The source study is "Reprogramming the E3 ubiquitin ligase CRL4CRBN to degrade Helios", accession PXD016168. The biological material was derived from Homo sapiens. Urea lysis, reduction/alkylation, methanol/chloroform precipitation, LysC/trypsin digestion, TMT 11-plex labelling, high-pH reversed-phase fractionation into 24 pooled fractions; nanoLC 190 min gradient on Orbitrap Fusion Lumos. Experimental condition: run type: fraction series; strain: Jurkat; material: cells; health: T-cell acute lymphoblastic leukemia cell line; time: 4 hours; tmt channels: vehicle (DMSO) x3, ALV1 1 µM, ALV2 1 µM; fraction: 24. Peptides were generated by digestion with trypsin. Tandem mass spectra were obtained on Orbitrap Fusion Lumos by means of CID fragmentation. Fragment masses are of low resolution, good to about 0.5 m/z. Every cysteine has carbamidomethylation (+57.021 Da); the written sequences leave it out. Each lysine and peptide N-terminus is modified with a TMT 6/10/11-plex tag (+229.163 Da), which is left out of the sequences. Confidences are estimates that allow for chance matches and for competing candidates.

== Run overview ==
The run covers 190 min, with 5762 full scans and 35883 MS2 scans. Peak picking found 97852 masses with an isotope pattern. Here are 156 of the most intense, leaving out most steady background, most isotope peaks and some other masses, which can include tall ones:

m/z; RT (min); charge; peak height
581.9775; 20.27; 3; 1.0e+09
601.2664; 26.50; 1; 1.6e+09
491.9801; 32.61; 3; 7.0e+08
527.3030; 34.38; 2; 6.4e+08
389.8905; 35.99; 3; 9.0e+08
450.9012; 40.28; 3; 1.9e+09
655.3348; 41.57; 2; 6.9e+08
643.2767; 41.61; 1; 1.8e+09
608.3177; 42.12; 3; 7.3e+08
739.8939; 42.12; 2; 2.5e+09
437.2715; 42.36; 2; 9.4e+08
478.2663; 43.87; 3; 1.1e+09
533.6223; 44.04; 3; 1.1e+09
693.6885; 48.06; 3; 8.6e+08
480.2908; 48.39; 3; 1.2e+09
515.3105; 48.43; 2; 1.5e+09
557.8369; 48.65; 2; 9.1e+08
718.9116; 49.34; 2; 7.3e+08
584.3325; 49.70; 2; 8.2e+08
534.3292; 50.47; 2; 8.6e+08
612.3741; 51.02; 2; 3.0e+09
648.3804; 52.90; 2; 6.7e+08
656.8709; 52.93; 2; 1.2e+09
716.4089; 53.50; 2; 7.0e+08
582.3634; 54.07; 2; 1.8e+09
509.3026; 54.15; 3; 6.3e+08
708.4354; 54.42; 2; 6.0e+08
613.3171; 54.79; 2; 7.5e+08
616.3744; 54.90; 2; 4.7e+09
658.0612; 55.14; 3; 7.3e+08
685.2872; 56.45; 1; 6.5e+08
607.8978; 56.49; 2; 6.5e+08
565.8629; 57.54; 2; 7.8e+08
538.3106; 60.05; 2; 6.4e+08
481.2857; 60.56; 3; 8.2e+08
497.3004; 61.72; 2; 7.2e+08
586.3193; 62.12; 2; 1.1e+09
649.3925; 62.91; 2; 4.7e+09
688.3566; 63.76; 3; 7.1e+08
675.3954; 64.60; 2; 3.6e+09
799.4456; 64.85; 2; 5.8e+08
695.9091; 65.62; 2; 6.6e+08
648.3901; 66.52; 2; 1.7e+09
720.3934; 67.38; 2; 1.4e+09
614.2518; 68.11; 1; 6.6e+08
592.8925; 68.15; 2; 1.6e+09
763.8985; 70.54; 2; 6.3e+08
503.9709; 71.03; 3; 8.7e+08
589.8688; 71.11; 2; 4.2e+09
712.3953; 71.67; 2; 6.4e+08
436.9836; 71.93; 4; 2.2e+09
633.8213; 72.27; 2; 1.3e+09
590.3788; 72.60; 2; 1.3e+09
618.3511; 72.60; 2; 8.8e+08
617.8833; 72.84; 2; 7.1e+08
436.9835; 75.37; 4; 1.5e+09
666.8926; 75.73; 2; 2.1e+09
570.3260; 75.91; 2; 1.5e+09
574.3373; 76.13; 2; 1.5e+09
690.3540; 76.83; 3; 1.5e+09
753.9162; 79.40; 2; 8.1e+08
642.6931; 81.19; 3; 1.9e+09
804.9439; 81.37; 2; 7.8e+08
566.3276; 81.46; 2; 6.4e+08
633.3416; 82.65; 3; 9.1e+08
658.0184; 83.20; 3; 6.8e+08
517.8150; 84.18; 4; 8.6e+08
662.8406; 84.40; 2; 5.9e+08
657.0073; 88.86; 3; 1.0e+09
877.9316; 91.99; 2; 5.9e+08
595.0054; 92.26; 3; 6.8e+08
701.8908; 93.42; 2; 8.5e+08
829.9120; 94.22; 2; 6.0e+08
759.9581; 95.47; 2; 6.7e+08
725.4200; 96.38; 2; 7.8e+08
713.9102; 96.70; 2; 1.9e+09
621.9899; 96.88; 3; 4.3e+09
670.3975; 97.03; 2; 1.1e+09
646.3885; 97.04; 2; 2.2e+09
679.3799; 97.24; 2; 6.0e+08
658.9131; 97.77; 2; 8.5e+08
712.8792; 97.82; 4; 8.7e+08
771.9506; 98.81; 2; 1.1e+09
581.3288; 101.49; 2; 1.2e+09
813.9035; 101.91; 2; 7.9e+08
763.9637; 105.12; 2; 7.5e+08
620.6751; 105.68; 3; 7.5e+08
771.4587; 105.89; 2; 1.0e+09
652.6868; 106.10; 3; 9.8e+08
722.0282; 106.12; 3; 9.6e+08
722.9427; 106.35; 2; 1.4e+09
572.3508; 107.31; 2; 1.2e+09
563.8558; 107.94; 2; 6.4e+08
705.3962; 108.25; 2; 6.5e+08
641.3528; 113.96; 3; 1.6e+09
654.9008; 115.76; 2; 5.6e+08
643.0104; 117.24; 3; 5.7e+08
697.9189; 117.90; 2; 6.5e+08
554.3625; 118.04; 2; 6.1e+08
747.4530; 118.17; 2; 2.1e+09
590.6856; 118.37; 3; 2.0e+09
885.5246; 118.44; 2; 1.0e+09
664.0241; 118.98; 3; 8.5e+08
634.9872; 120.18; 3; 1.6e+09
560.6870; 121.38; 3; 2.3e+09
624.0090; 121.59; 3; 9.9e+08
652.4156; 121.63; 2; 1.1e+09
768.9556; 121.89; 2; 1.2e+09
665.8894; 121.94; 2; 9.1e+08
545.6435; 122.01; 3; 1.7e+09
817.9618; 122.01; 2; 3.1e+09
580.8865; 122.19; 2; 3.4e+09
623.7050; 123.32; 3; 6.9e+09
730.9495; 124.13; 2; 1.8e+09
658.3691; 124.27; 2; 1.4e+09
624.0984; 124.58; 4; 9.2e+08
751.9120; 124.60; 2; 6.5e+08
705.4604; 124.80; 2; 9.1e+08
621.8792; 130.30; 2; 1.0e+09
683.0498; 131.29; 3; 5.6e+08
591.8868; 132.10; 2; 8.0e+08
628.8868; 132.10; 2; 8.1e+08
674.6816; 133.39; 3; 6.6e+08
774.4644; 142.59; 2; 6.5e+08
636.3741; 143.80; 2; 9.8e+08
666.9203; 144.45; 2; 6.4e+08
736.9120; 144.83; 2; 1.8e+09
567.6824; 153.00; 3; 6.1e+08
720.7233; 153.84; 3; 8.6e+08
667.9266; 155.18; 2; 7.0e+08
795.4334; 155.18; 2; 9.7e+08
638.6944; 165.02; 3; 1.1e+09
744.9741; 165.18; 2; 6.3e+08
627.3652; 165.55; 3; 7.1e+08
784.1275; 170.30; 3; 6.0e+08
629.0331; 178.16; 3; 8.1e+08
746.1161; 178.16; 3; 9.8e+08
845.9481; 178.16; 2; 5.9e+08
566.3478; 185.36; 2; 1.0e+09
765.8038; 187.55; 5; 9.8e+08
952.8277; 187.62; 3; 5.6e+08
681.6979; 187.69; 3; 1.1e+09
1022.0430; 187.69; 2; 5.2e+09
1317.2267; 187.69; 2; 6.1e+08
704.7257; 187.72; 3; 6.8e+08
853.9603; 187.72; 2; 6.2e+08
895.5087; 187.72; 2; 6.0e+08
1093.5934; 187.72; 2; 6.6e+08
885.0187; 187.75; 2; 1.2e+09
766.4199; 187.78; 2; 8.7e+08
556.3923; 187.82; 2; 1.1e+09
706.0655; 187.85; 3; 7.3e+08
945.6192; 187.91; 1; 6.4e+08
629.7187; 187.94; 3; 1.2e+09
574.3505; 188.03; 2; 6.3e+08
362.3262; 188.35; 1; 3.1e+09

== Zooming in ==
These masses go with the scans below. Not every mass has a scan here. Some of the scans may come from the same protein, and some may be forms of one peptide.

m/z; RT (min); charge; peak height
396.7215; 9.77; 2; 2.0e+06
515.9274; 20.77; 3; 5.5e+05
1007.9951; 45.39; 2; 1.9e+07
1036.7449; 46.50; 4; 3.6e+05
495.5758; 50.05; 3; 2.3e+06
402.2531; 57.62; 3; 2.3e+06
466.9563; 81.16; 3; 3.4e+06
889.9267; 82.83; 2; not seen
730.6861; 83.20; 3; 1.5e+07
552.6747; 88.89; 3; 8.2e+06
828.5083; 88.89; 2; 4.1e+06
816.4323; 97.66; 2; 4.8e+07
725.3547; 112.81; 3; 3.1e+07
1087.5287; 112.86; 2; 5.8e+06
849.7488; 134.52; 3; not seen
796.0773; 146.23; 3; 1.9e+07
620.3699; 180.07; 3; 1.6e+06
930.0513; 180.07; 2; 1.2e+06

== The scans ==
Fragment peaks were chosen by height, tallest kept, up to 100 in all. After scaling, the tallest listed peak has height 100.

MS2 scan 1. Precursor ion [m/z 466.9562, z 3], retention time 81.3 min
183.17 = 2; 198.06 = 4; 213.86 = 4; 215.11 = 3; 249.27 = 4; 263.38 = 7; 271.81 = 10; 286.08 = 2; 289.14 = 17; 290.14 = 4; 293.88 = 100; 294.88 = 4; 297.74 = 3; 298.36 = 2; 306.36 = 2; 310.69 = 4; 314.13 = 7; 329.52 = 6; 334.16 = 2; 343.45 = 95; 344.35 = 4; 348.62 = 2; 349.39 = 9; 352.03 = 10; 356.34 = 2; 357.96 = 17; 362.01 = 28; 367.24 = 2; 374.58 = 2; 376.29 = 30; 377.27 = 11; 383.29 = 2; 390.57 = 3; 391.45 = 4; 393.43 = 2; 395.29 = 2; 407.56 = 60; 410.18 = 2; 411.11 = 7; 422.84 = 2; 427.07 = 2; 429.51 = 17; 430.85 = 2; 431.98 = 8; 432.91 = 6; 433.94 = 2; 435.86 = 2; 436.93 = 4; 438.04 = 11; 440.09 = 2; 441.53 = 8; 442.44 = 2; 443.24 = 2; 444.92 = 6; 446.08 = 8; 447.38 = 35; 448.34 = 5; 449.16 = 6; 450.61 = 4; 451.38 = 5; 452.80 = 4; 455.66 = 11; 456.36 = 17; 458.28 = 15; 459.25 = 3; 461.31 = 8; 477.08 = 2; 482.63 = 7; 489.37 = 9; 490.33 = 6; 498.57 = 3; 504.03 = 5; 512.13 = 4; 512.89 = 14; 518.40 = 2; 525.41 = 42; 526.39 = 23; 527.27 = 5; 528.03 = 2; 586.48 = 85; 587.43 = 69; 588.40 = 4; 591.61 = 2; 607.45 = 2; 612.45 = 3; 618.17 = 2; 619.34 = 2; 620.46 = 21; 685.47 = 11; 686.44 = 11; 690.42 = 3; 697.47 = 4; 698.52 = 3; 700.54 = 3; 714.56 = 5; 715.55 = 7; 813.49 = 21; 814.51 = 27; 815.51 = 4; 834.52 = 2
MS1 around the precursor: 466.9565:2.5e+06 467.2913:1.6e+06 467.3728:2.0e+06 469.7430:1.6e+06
Peak identities:
ion	m/z
y1 +K	376.29
y2 +L	489.37
y3 +P	586.48
y3++	293.88
y4 +Q	714.56
y4++	357.96
y5++ +C	438.04
b3 +VPV	525.41
b4 +C	685.47
b4++	343.45
b5 +Q	813.49
b5++	407.56
b6++ +P	455.66
p-H2O+++	461.31
y1 isotope	377.27
Candidate sequences:
* VPVCQPLK (0.99)
Protein: Zinc finger protein 687 (ZNF687, Q8N1G0)

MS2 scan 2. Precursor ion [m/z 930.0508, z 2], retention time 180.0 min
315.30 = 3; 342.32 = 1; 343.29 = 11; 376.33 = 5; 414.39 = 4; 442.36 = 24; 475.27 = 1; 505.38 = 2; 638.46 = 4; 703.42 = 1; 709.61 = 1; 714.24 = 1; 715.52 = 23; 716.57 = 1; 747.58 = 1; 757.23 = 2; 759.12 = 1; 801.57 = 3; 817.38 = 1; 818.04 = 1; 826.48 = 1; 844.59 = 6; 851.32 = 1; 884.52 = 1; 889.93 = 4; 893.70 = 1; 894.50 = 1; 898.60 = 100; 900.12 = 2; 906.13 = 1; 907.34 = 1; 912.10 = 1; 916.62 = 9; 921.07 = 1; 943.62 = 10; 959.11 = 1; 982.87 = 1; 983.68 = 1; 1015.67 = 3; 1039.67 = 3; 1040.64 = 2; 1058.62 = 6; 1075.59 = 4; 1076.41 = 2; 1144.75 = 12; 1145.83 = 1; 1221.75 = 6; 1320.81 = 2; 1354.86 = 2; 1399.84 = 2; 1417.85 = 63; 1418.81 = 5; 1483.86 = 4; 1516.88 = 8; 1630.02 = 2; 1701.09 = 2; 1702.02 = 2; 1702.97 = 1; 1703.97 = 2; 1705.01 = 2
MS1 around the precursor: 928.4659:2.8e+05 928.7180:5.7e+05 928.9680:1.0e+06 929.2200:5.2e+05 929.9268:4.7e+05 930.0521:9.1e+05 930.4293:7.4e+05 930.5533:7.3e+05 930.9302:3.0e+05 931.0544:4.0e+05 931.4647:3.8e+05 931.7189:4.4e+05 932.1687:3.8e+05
Peak identities:
ion	m/z
y1 +K	376.33
y2 +E	505.38
y4 +PL	715.52
y5 +E	844.59
y6 +V	943.62
y7 +D	1058.62
y8 +Y	1221.75
y10 +PV	1417.85
y11 +V	1516.88
b1 +L	343.29
b2 +V	442.36
b4 +PV	638.46
b5 +Y	801.57
b6 +D	916.62
b7 +V	1015.67
b8 +E	1144.75
b10 +PL	1354.86
b11 +E	1483.86
b6-H2O	898.60
a1	315.30
a2	414.39
y4 isotope	716.57
b8 isotope	1145.83
y10 isotope	1418.81
Candidate sequences:
* LVPVYDVEPLEK (0.99)
Protein: Pre-mRNA-processing-splicing factor 8 (PRPF8, Q6P2Q9)

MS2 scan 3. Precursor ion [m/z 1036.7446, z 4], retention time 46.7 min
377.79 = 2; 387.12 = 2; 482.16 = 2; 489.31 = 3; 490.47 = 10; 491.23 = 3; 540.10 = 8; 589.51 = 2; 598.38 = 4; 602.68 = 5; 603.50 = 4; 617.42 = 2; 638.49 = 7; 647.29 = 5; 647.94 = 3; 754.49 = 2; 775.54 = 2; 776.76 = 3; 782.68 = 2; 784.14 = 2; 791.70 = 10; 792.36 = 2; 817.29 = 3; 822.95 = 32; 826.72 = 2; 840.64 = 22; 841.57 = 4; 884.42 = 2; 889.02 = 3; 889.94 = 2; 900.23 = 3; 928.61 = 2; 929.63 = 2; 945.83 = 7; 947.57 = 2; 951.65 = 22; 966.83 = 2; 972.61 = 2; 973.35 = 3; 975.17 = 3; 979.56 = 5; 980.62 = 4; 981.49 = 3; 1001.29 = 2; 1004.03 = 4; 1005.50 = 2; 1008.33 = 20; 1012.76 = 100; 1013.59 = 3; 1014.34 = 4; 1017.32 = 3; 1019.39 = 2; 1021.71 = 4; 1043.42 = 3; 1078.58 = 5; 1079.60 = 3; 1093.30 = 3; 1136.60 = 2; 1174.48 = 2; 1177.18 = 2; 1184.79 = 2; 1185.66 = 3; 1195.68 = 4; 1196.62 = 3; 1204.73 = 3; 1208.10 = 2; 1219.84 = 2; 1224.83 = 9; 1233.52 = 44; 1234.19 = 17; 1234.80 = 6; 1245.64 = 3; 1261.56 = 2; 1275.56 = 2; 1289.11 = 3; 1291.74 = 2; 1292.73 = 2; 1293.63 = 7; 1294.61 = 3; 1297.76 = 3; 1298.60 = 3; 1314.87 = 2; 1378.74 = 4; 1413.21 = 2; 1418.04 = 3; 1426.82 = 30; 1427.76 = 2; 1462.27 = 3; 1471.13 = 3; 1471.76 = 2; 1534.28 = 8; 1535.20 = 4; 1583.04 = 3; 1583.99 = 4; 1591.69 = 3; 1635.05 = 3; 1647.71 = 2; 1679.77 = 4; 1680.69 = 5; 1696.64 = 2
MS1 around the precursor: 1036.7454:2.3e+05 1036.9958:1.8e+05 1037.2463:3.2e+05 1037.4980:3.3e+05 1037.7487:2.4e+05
Peak identities:
ion	m/z
y2 +LK	489.31
y3 +Q	617.42
y4 +H	754.49
y6 +PQ	979.56
y6++	490.47
y8 +PQ	1204.73
y9 +S	1291.74
y20++	1184.79
y21++ +P	1233.52
y22++ +E	1297.76
b7	1078.58
b9 +SQ	1293.63
b12 +PCE	1679.77
b12++	840.64
b9-H3PO4	1195.68
b9-H3PO4++	598.38
b12-H3PO4++	791.70
b7 isotope	1079.60
b9-H3PO4 isotope	1196.62
b9 isotope	1294.61
b12 isotope	1680.69
Candidate sequences:
* RHSS[Phospho]VSDSQPCEPPSVGTEYSQGASPQPQHQLK (0.35)
* RHS[Phospho]SVSDSQPCEPPSVGTEYSQGASPQPQHQLK (0.30)
* RHSSVS[Phospho]DSQPCEPPSVGTEYSQGASPQPQHQLK (0.25)
Protein: Homeobox protein cut-like 1 (CUX1, P39880)

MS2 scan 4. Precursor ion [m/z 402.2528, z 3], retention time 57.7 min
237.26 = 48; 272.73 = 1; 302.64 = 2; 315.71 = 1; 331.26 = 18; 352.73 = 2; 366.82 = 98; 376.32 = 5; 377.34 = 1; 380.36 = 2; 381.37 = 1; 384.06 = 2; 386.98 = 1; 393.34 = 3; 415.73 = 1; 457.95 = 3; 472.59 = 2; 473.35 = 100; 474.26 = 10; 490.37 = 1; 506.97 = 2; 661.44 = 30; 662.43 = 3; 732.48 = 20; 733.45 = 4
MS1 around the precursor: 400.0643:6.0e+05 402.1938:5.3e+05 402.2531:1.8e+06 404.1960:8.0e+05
Peak identities:
ion	m/z
y1 +K	376.32
y2 +P	473.35
y2++	237.26
b4	661.44
b4++	331.26
b5 +A	732.48
b5++	366.82
y1 isotope	377.34
y2 isotope	474.26
b4 isotope	662.43
b5 isotope	733.45
Candidate sequences:
* VFQGAPK (0.95)
Protein: ATP-dependent RNA helicase DHX33 (DHX33, Q9H6R0)

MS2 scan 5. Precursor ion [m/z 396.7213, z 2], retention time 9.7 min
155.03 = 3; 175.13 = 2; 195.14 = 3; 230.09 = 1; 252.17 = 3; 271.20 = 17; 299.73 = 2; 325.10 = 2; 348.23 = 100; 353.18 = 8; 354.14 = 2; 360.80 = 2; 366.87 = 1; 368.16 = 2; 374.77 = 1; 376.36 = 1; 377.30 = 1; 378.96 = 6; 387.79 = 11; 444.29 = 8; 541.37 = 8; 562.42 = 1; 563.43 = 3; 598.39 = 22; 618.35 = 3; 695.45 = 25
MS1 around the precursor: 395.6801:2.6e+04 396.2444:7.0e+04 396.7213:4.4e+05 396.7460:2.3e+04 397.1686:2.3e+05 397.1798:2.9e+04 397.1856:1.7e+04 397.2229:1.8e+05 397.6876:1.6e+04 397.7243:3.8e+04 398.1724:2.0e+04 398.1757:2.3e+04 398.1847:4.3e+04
Peak identities: nothing assigned
Candidate sequences: not identified

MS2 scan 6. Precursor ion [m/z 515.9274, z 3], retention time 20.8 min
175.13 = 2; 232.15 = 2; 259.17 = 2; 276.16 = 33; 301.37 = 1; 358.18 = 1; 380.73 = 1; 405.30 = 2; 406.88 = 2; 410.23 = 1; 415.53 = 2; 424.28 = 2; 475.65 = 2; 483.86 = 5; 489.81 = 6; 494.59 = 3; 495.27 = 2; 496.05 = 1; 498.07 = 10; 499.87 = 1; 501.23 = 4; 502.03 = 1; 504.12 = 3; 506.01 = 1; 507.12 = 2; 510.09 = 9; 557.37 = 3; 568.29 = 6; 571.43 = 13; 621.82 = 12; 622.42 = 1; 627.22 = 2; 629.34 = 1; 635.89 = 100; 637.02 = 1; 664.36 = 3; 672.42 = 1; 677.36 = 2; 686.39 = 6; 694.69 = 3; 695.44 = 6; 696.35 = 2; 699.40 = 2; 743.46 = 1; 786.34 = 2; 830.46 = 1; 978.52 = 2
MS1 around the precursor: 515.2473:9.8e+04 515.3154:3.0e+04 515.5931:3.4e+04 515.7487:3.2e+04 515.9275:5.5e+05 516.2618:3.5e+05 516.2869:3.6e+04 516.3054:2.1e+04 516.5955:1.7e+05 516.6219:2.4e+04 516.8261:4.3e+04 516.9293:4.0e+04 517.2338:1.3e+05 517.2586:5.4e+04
Peak identities:
ion	m/z
y2 +TR	276.16
y4 +YE	568.29
y5 +M	699.40
y6 +S	786.34
b5++	424.28
b6 +M	978.52
b6++	489.81
b7++ +Y	571.43
b8++ +E	635.89
b9++ +T	686.39
p-H2O+++	510.09
Candidate sequences:
* RPYNSMYETR (0.99)
Protein: Pre-mRNA-splicing factor SLU7 (SLU7, O95391)

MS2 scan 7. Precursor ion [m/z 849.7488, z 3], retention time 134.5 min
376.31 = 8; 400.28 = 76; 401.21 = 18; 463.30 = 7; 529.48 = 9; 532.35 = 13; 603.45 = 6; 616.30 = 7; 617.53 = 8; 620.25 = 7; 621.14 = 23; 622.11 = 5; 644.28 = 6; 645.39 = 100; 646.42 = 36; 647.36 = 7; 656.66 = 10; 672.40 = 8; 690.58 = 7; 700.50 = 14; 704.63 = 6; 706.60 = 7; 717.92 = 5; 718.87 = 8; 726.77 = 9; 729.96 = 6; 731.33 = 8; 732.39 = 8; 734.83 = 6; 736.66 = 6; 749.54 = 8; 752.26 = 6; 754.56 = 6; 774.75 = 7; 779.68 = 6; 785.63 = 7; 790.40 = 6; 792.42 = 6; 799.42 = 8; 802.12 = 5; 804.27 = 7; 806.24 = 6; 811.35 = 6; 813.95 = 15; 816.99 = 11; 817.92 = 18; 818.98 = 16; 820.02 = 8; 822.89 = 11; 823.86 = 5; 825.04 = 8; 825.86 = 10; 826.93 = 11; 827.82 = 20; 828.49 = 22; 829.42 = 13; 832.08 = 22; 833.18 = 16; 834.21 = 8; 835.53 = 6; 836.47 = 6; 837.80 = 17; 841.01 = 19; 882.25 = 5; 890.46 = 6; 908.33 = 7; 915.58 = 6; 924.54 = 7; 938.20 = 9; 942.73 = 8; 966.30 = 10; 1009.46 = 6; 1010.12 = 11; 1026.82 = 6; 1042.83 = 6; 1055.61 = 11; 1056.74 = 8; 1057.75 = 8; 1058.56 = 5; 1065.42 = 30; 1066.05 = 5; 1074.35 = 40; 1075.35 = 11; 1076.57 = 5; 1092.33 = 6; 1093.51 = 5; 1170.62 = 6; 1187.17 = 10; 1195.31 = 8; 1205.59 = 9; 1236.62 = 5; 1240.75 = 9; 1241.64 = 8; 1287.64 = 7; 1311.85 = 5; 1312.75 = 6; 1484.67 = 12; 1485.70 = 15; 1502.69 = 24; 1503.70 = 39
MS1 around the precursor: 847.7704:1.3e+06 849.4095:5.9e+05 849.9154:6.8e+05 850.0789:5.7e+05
Peak identities: nothing assigned
Candidate sequences: not identified

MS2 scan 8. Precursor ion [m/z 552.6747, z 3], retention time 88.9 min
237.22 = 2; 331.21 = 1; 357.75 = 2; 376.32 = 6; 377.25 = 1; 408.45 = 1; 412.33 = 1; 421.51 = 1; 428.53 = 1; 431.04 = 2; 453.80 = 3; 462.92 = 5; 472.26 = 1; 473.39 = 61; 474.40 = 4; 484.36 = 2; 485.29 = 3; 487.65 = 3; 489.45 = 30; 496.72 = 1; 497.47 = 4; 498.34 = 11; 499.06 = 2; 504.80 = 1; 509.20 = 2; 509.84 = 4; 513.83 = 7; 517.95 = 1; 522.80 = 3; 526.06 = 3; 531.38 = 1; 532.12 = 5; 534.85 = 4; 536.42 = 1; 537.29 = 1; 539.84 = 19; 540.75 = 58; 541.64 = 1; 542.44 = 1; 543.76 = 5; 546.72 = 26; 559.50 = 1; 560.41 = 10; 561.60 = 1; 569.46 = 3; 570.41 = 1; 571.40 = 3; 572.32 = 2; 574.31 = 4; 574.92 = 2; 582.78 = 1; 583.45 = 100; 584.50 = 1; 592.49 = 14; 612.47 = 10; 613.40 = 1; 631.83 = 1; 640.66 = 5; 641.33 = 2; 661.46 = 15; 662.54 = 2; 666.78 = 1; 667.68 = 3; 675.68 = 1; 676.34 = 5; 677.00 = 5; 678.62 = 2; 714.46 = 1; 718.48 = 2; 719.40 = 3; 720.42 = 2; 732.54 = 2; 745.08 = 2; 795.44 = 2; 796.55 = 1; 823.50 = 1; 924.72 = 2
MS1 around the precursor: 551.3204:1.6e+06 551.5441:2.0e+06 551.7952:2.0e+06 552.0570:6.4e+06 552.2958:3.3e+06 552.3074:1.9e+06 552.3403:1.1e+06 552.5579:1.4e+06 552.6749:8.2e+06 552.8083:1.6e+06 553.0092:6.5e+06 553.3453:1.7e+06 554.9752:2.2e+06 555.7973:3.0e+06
Peak identities:
ion	m/z
y1 +K	376.32
y2 +P	473.39
y3 +S	560.41
y4 +T	661.46
y9++	522.80
b4	612.47
b8	924.72
b8++	462.92
b9++ +A	498.34
b11++ +TS	592.49
b8-H2O++	453.80
b9-H2O++	489.45
b10-H2O++	539.84
b11-H2O++	583.45
p-H2O+++	546.72
y1 isotope	377.25
y3 isotope	561.60
b4 isotope	613.40
y4 isotope	662.54
Candidate sequences:
* AVVLPGGTATSPK (0.99)
Protein: Zinc finger protein 687 (ZNF687, Q8N1G0)

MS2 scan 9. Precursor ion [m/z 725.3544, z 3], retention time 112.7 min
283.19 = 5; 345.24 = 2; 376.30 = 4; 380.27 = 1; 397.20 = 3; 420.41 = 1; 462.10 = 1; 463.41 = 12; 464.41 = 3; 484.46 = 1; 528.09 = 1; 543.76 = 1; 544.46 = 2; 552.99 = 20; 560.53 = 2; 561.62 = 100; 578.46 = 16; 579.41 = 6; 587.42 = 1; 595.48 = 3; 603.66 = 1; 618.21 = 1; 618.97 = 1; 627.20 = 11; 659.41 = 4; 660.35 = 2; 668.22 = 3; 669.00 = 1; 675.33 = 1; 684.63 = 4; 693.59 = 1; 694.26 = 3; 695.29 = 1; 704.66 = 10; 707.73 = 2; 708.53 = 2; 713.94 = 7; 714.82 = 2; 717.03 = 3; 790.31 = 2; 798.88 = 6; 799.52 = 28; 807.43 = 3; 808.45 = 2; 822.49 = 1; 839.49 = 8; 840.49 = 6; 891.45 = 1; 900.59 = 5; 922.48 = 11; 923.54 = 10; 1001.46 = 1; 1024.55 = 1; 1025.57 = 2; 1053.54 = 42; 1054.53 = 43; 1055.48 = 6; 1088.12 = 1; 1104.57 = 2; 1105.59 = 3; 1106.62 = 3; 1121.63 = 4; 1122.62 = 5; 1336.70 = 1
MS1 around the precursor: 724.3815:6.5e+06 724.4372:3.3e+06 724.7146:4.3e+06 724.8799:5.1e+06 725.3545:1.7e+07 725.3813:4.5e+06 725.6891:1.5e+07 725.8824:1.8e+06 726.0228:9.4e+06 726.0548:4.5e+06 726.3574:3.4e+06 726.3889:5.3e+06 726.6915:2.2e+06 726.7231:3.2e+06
Peak identities:
ion	m/z
y1 +K	376.30
y2 +S	463.41
y3 +D	578.46
y5 +NF	839.49
y7 +GQ	1024.55
y8 +P	1121.63
y8++	561.62
y9++ +M	627.20
y10++ +D	684.63
b4	694.26
b5 +I	807.43
b6 +D	922.48
b7 +M	1053.54
b9-H2O++	595.48
b10-H2O++	659.41
b4 isotope	695.29
Candidate sequences:
* YADDIDMPGQNFDSK (0.99)
Protein: Pre-mRNA-splicing factor SLU7 (SLU7, O95391)

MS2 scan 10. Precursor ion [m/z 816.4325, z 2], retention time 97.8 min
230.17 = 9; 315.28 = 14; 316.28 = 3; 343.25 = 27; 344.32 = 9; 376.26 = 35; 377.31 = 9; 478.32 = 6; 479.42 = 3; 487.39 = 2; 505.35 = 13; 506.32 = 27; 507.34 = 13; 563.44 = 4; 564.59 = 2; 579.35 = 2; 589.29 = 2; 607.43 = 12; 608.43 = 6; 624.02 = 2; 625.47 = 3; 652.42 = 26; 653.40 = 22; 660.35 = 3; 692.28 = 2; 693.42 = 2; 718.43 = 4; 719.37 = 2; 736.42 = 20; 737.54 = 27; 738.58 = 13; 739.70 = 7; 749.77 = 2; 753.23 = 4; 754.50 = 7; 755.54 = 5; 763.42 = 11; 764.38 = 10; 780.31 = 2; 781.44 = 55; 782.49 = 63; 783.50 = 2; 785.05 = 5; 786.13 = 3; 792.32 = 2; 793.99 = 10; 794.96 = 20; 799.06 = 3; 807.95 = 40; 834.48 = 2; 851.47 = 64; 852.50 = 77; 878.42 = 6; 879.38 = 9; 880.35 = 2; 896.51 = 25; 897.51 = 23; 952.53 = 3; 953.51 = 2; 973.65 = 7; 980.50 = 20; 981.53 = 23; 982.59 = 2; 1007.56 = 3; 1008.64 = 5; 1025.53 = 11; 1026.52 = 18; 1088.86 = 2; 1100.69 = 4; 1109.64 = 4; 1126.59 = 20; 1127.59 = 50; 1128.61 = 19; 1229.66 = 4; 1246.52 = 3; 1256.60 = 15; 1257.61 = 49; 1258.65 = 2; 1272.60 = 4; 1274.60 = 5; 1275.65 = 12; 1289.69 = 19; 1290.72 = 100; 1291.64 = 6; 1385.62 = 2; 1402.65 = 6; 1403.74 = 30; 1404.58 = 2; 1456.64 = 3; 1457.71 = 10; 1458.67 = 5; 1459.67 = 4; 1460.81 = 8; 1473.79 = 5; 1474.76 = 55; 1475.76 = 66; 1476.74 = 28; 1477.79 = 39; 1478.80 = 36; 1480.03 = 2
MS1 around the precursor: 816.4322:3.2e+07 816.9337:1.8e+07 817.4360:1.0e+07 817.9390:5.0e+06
Peak identities:
ion	m/z
y1 +K	376.26
y2 +E	505.35
y3 +F	652.42
y4 +E	781.44
y5 +D	896.51
y6 +E	1025.53
y7 +T	1126.59
y8 +Y	1289.69
b1 +L	343.25
b2 +Y	506.32
b3 +T	607.43
b4 +E	736.42
b5 +D	851.47
b6 +E	980.50
b7 +F	1127.59
b8 +E	1256.60
y2-H2O	487.39
y4-H2O	763.42
y5-H2O	878.42
y5-NH3	879.38
y6-H2O	1007.56
y8-NH3	1272.60
b4-H2O	718.43
b5-NH3	834.48
a1	315.28
a2	478.32
a3	579.35
a6	952.53
y1 isotope	377.31
b3 isotope	608.43
y5-NH3 isotope	880.35
b7 isotope	1128.61
Candidate sequences:
* LYTEDEFEK (0.99)
Protein: ATP-dependent RNA helicase DHX33 (DHX33, Q9H6R0)

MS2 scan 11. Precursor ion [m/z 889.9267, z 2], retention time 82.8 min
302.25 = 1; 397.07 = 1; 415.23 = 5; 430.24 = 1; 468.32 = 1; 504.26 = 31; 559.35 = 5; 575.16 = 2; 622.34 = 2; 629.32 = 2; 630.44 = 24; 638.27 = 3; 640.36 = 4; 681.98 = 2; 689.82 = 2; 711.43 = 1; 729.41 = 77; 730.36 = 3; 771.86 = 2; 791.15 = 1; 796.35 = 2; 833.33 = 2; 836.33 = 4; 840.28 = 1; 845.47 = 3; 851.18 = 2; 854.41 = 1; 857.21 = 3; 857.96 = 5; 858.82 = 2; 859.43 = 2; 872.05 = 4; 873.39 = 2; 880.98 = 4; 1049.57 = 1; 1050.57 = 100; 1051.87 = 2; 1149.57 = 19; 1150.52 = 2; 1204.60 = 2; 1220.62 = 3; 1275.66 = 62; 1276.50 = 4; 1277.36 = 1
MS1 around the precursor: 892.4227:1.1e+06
Peak identities: nothing assigned
Candidate sequences: unassigned

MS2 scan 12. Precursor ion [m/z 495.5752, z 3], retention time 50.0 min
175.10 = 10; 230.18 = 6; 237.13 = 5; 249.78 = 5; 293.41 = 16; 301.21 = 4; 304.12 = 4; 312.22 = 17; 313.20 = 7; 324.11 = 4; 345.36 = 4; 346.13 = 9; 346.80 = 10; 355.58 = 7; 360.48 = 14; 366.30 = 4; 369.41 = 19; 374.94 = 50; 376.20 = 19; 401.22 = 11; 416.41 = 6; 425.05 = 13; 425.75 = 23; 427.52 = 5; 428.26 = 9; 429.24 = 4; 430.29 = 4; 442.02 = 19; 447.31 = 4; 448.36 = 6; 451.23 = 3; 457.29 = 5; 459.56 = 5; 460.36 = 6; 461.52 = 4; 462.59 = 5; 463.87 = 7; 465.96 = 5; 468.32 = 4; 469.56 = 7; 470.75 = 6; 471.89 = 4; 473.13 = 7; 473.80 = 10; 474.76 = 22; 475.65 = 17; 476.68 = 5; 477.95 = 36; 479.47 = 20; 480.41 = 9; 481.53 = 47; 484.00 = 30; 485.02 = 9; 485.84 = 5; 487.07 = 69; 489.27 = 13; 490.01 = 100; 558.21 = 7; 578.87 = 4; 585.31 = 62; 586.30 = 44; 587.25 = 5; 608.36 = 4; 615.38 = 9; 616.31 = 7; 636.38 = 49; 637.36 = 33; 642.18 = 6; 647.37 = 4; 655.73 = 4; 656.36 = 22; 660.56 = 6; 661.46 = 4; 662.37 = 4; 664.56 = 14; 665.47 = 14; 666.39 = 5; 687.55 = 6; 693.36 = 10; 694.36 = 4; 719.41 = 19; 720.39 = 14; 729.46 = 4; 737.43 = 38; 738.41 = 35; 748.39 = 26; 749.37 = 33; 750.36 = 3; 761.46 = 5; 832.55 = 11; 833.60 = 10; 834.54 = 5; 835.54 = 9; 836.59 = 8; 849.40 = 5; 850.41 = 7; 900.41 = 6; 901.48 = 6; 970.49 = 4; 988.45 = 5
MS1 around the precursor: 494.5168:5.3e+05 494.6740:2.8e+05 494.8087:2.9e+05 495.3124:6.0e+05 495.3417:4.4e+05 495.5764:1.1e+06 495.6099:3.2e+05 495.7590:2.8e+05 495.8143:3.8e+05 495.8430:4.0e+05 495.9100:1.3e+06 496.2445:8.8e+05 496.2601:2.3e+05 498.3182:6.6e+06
Peak identities:
ion	m/z
y1 +R	175.10
y2 +H	312.22
y4 +SW	585.31
y4++	293.41
y5 +Y	748.39
y5++	374.94
y6 +T	849.40
b1 +D	345.36
b3 +SG	489.27
b4 +F	636.38
b5 +T	737.43
b5++	369.41
b6 +Y	900.41
b5-H2O	719.41
Candidate sequences:
* DSGFTYSWHR (0.99)
Protein: SNF-related serine/threonine-protein kinase (SNRK, Q9NRH2)

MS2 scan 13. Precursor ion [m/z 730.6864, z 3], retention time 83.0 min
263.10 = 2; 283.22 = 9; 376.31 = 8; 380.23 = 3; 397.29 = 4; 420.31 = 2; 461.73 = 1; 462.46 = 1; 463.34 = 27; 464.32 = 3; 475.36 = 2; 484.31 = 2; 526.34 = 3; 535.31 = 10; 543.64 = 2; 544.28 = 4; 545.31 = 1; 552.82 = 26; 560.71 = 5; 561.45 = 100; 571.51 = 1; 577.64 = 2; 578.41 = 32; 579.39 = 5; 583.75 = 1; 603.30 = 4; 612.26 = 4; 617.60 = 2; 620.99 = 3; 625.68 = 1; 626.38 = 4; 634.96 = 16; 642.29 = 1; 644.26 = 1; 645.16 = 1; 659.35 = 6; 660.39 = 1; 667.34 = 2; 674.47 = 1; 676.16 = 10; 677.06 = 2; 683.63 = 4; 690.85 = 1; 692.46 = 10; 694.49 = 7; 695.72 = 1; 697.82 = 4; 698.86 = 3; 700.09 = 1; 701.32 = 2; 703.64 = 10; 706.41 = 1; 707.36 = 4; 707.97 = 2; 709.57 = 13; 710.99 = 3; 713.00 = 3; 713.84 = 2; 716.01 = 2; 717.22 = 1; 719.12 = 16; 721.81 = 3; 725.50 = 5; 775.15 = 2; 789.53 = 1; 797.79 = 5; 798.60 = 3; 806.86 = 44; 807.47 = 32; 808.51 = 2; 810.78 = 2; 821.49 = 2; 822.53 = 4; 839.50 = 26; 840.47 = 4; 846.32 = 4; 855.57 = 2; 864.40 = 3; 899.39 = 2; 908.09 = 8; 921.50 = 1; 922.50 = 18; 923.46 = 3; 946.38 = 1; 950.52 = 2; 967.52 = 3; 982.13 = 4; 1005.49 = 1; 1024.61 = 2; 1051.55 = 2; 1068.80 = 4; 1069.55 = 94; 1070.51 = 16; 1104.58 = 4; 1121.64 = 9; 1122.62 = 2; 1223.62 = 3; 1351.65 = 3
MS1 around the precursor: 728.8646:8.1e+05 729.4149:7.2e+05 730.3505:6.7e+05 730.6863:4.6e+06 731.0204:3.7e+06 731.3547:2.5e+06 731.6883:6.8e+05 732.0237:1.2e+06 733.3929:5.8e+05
Against scan 9, this peptide measures about 16.00 Da heavier. The peaks in common include scan 9's b6, y1, y2, y3, y5, y7, y8 and y8++. Moved by the same mass, divided by the ion's charge: that scan's b7 to 1069.55, y9++ to 634.96, y10++ to 692.46.
Peak identities:
ion	m/z
y1 +K	376.31
y2 +S	463.34
y3 +D	578.41
y4 +F	725.50
y5 +N	839.50
y6 +Q	967.52
y7 +G	1024.61
y8 +P	1121.64
y8++	561.45
y9++ +M[Oxidation]	634.96
y10++ +D	692.46
b4	694.49
b5 +I	807.47
b6 +D	922.50
b7 +M[Oxidation]	1069.55
b7++	535.31
b9 +PG	1223.62
b9++	612.26
b10 +Q	1351.65
b10++	676.16
b14++	908.09
y4-H2O	707.36
y5-NH3	822.53
y6-NH3	950.52
y8-NH3	1104.58
b7-H2O	1051.55
b7-H2O++	526.34
b9-H2O++	603.30
b10-H2O++	667.34
b12++ or y12++	806.86
b5 isotope	808.51
y5 isotope	840.47
b6 isotope	923.46
b7 isotope	1070.51
y8 isotope	1122.62
Candidate sequences:
* YADDIDM[Oxidation]PGQNFDSK (0.99)
Protein: Pre-mRNA-splicing factor SLU7 (SLU7, O95391)

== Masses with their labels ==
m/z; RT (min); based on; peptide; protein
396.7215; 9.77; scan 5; not assigned; -
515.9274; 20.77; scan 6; RPYNSMYETR; SLU7
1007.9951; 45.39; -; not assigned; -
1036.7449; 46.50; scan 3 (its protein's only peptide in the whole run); RHSS[Phospho]VSDSQPCEPPSVGTEYSQGASPQPQHQLK (site uncertain); CUX1 (rests on one peptide)
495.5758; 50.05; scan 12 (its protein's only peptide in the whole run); DSGFTYSWHR; SNRK (rests on one peptide)
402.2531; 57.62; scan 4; VFQGAPK; DHX33
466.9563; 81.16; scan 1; VPVCQPLK; ZNF687
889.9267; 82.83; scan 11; not assigned; -
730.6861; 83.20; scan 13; YADDIDM[Oxidation]PGQNFDSK; SLU7
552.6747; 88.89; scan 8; AVVLPGGTATSPK; ZNF687
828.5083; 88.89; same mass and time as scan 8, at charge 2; AVVLPGGTATSPK; ZNF687
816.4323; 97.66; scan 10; LYTEDEFEK; DHX33
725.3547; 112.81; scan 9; YADDIDMPGQNFDSK; SLU7
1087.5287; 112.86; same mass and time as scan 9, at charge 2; YADDIDMPGQNFDSK; SLU7
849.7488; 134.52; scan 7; not assigned; -
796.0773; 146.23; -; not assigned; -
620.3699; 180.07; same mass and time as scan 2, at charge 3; LVPVYDVEPLEK; PRPF8
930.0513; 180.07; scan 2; LVPVYDVEPLEK; PRPF8

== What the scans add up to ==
- Scans 1 and 8: 2 peptides of Zinc finger protein 687 (ZNF687, Q8N1G0). These scans cover residues 278-285 and 423-435 of its 1237 residues.
- Scans 4 and 10: 2 peptides of ATP-dependent RNA helicase DHX33 (DHX33, Q9H6R0). These scans cover residues 339-345 and 417-425 of its 707 residues.
- Scans 6, 9 and 13: 2 peptides of Pre-mRNA-splicing factor SLU7 (SLU7, O95391). These scans cover residues 243-257 and 550-559 of its 586 residues.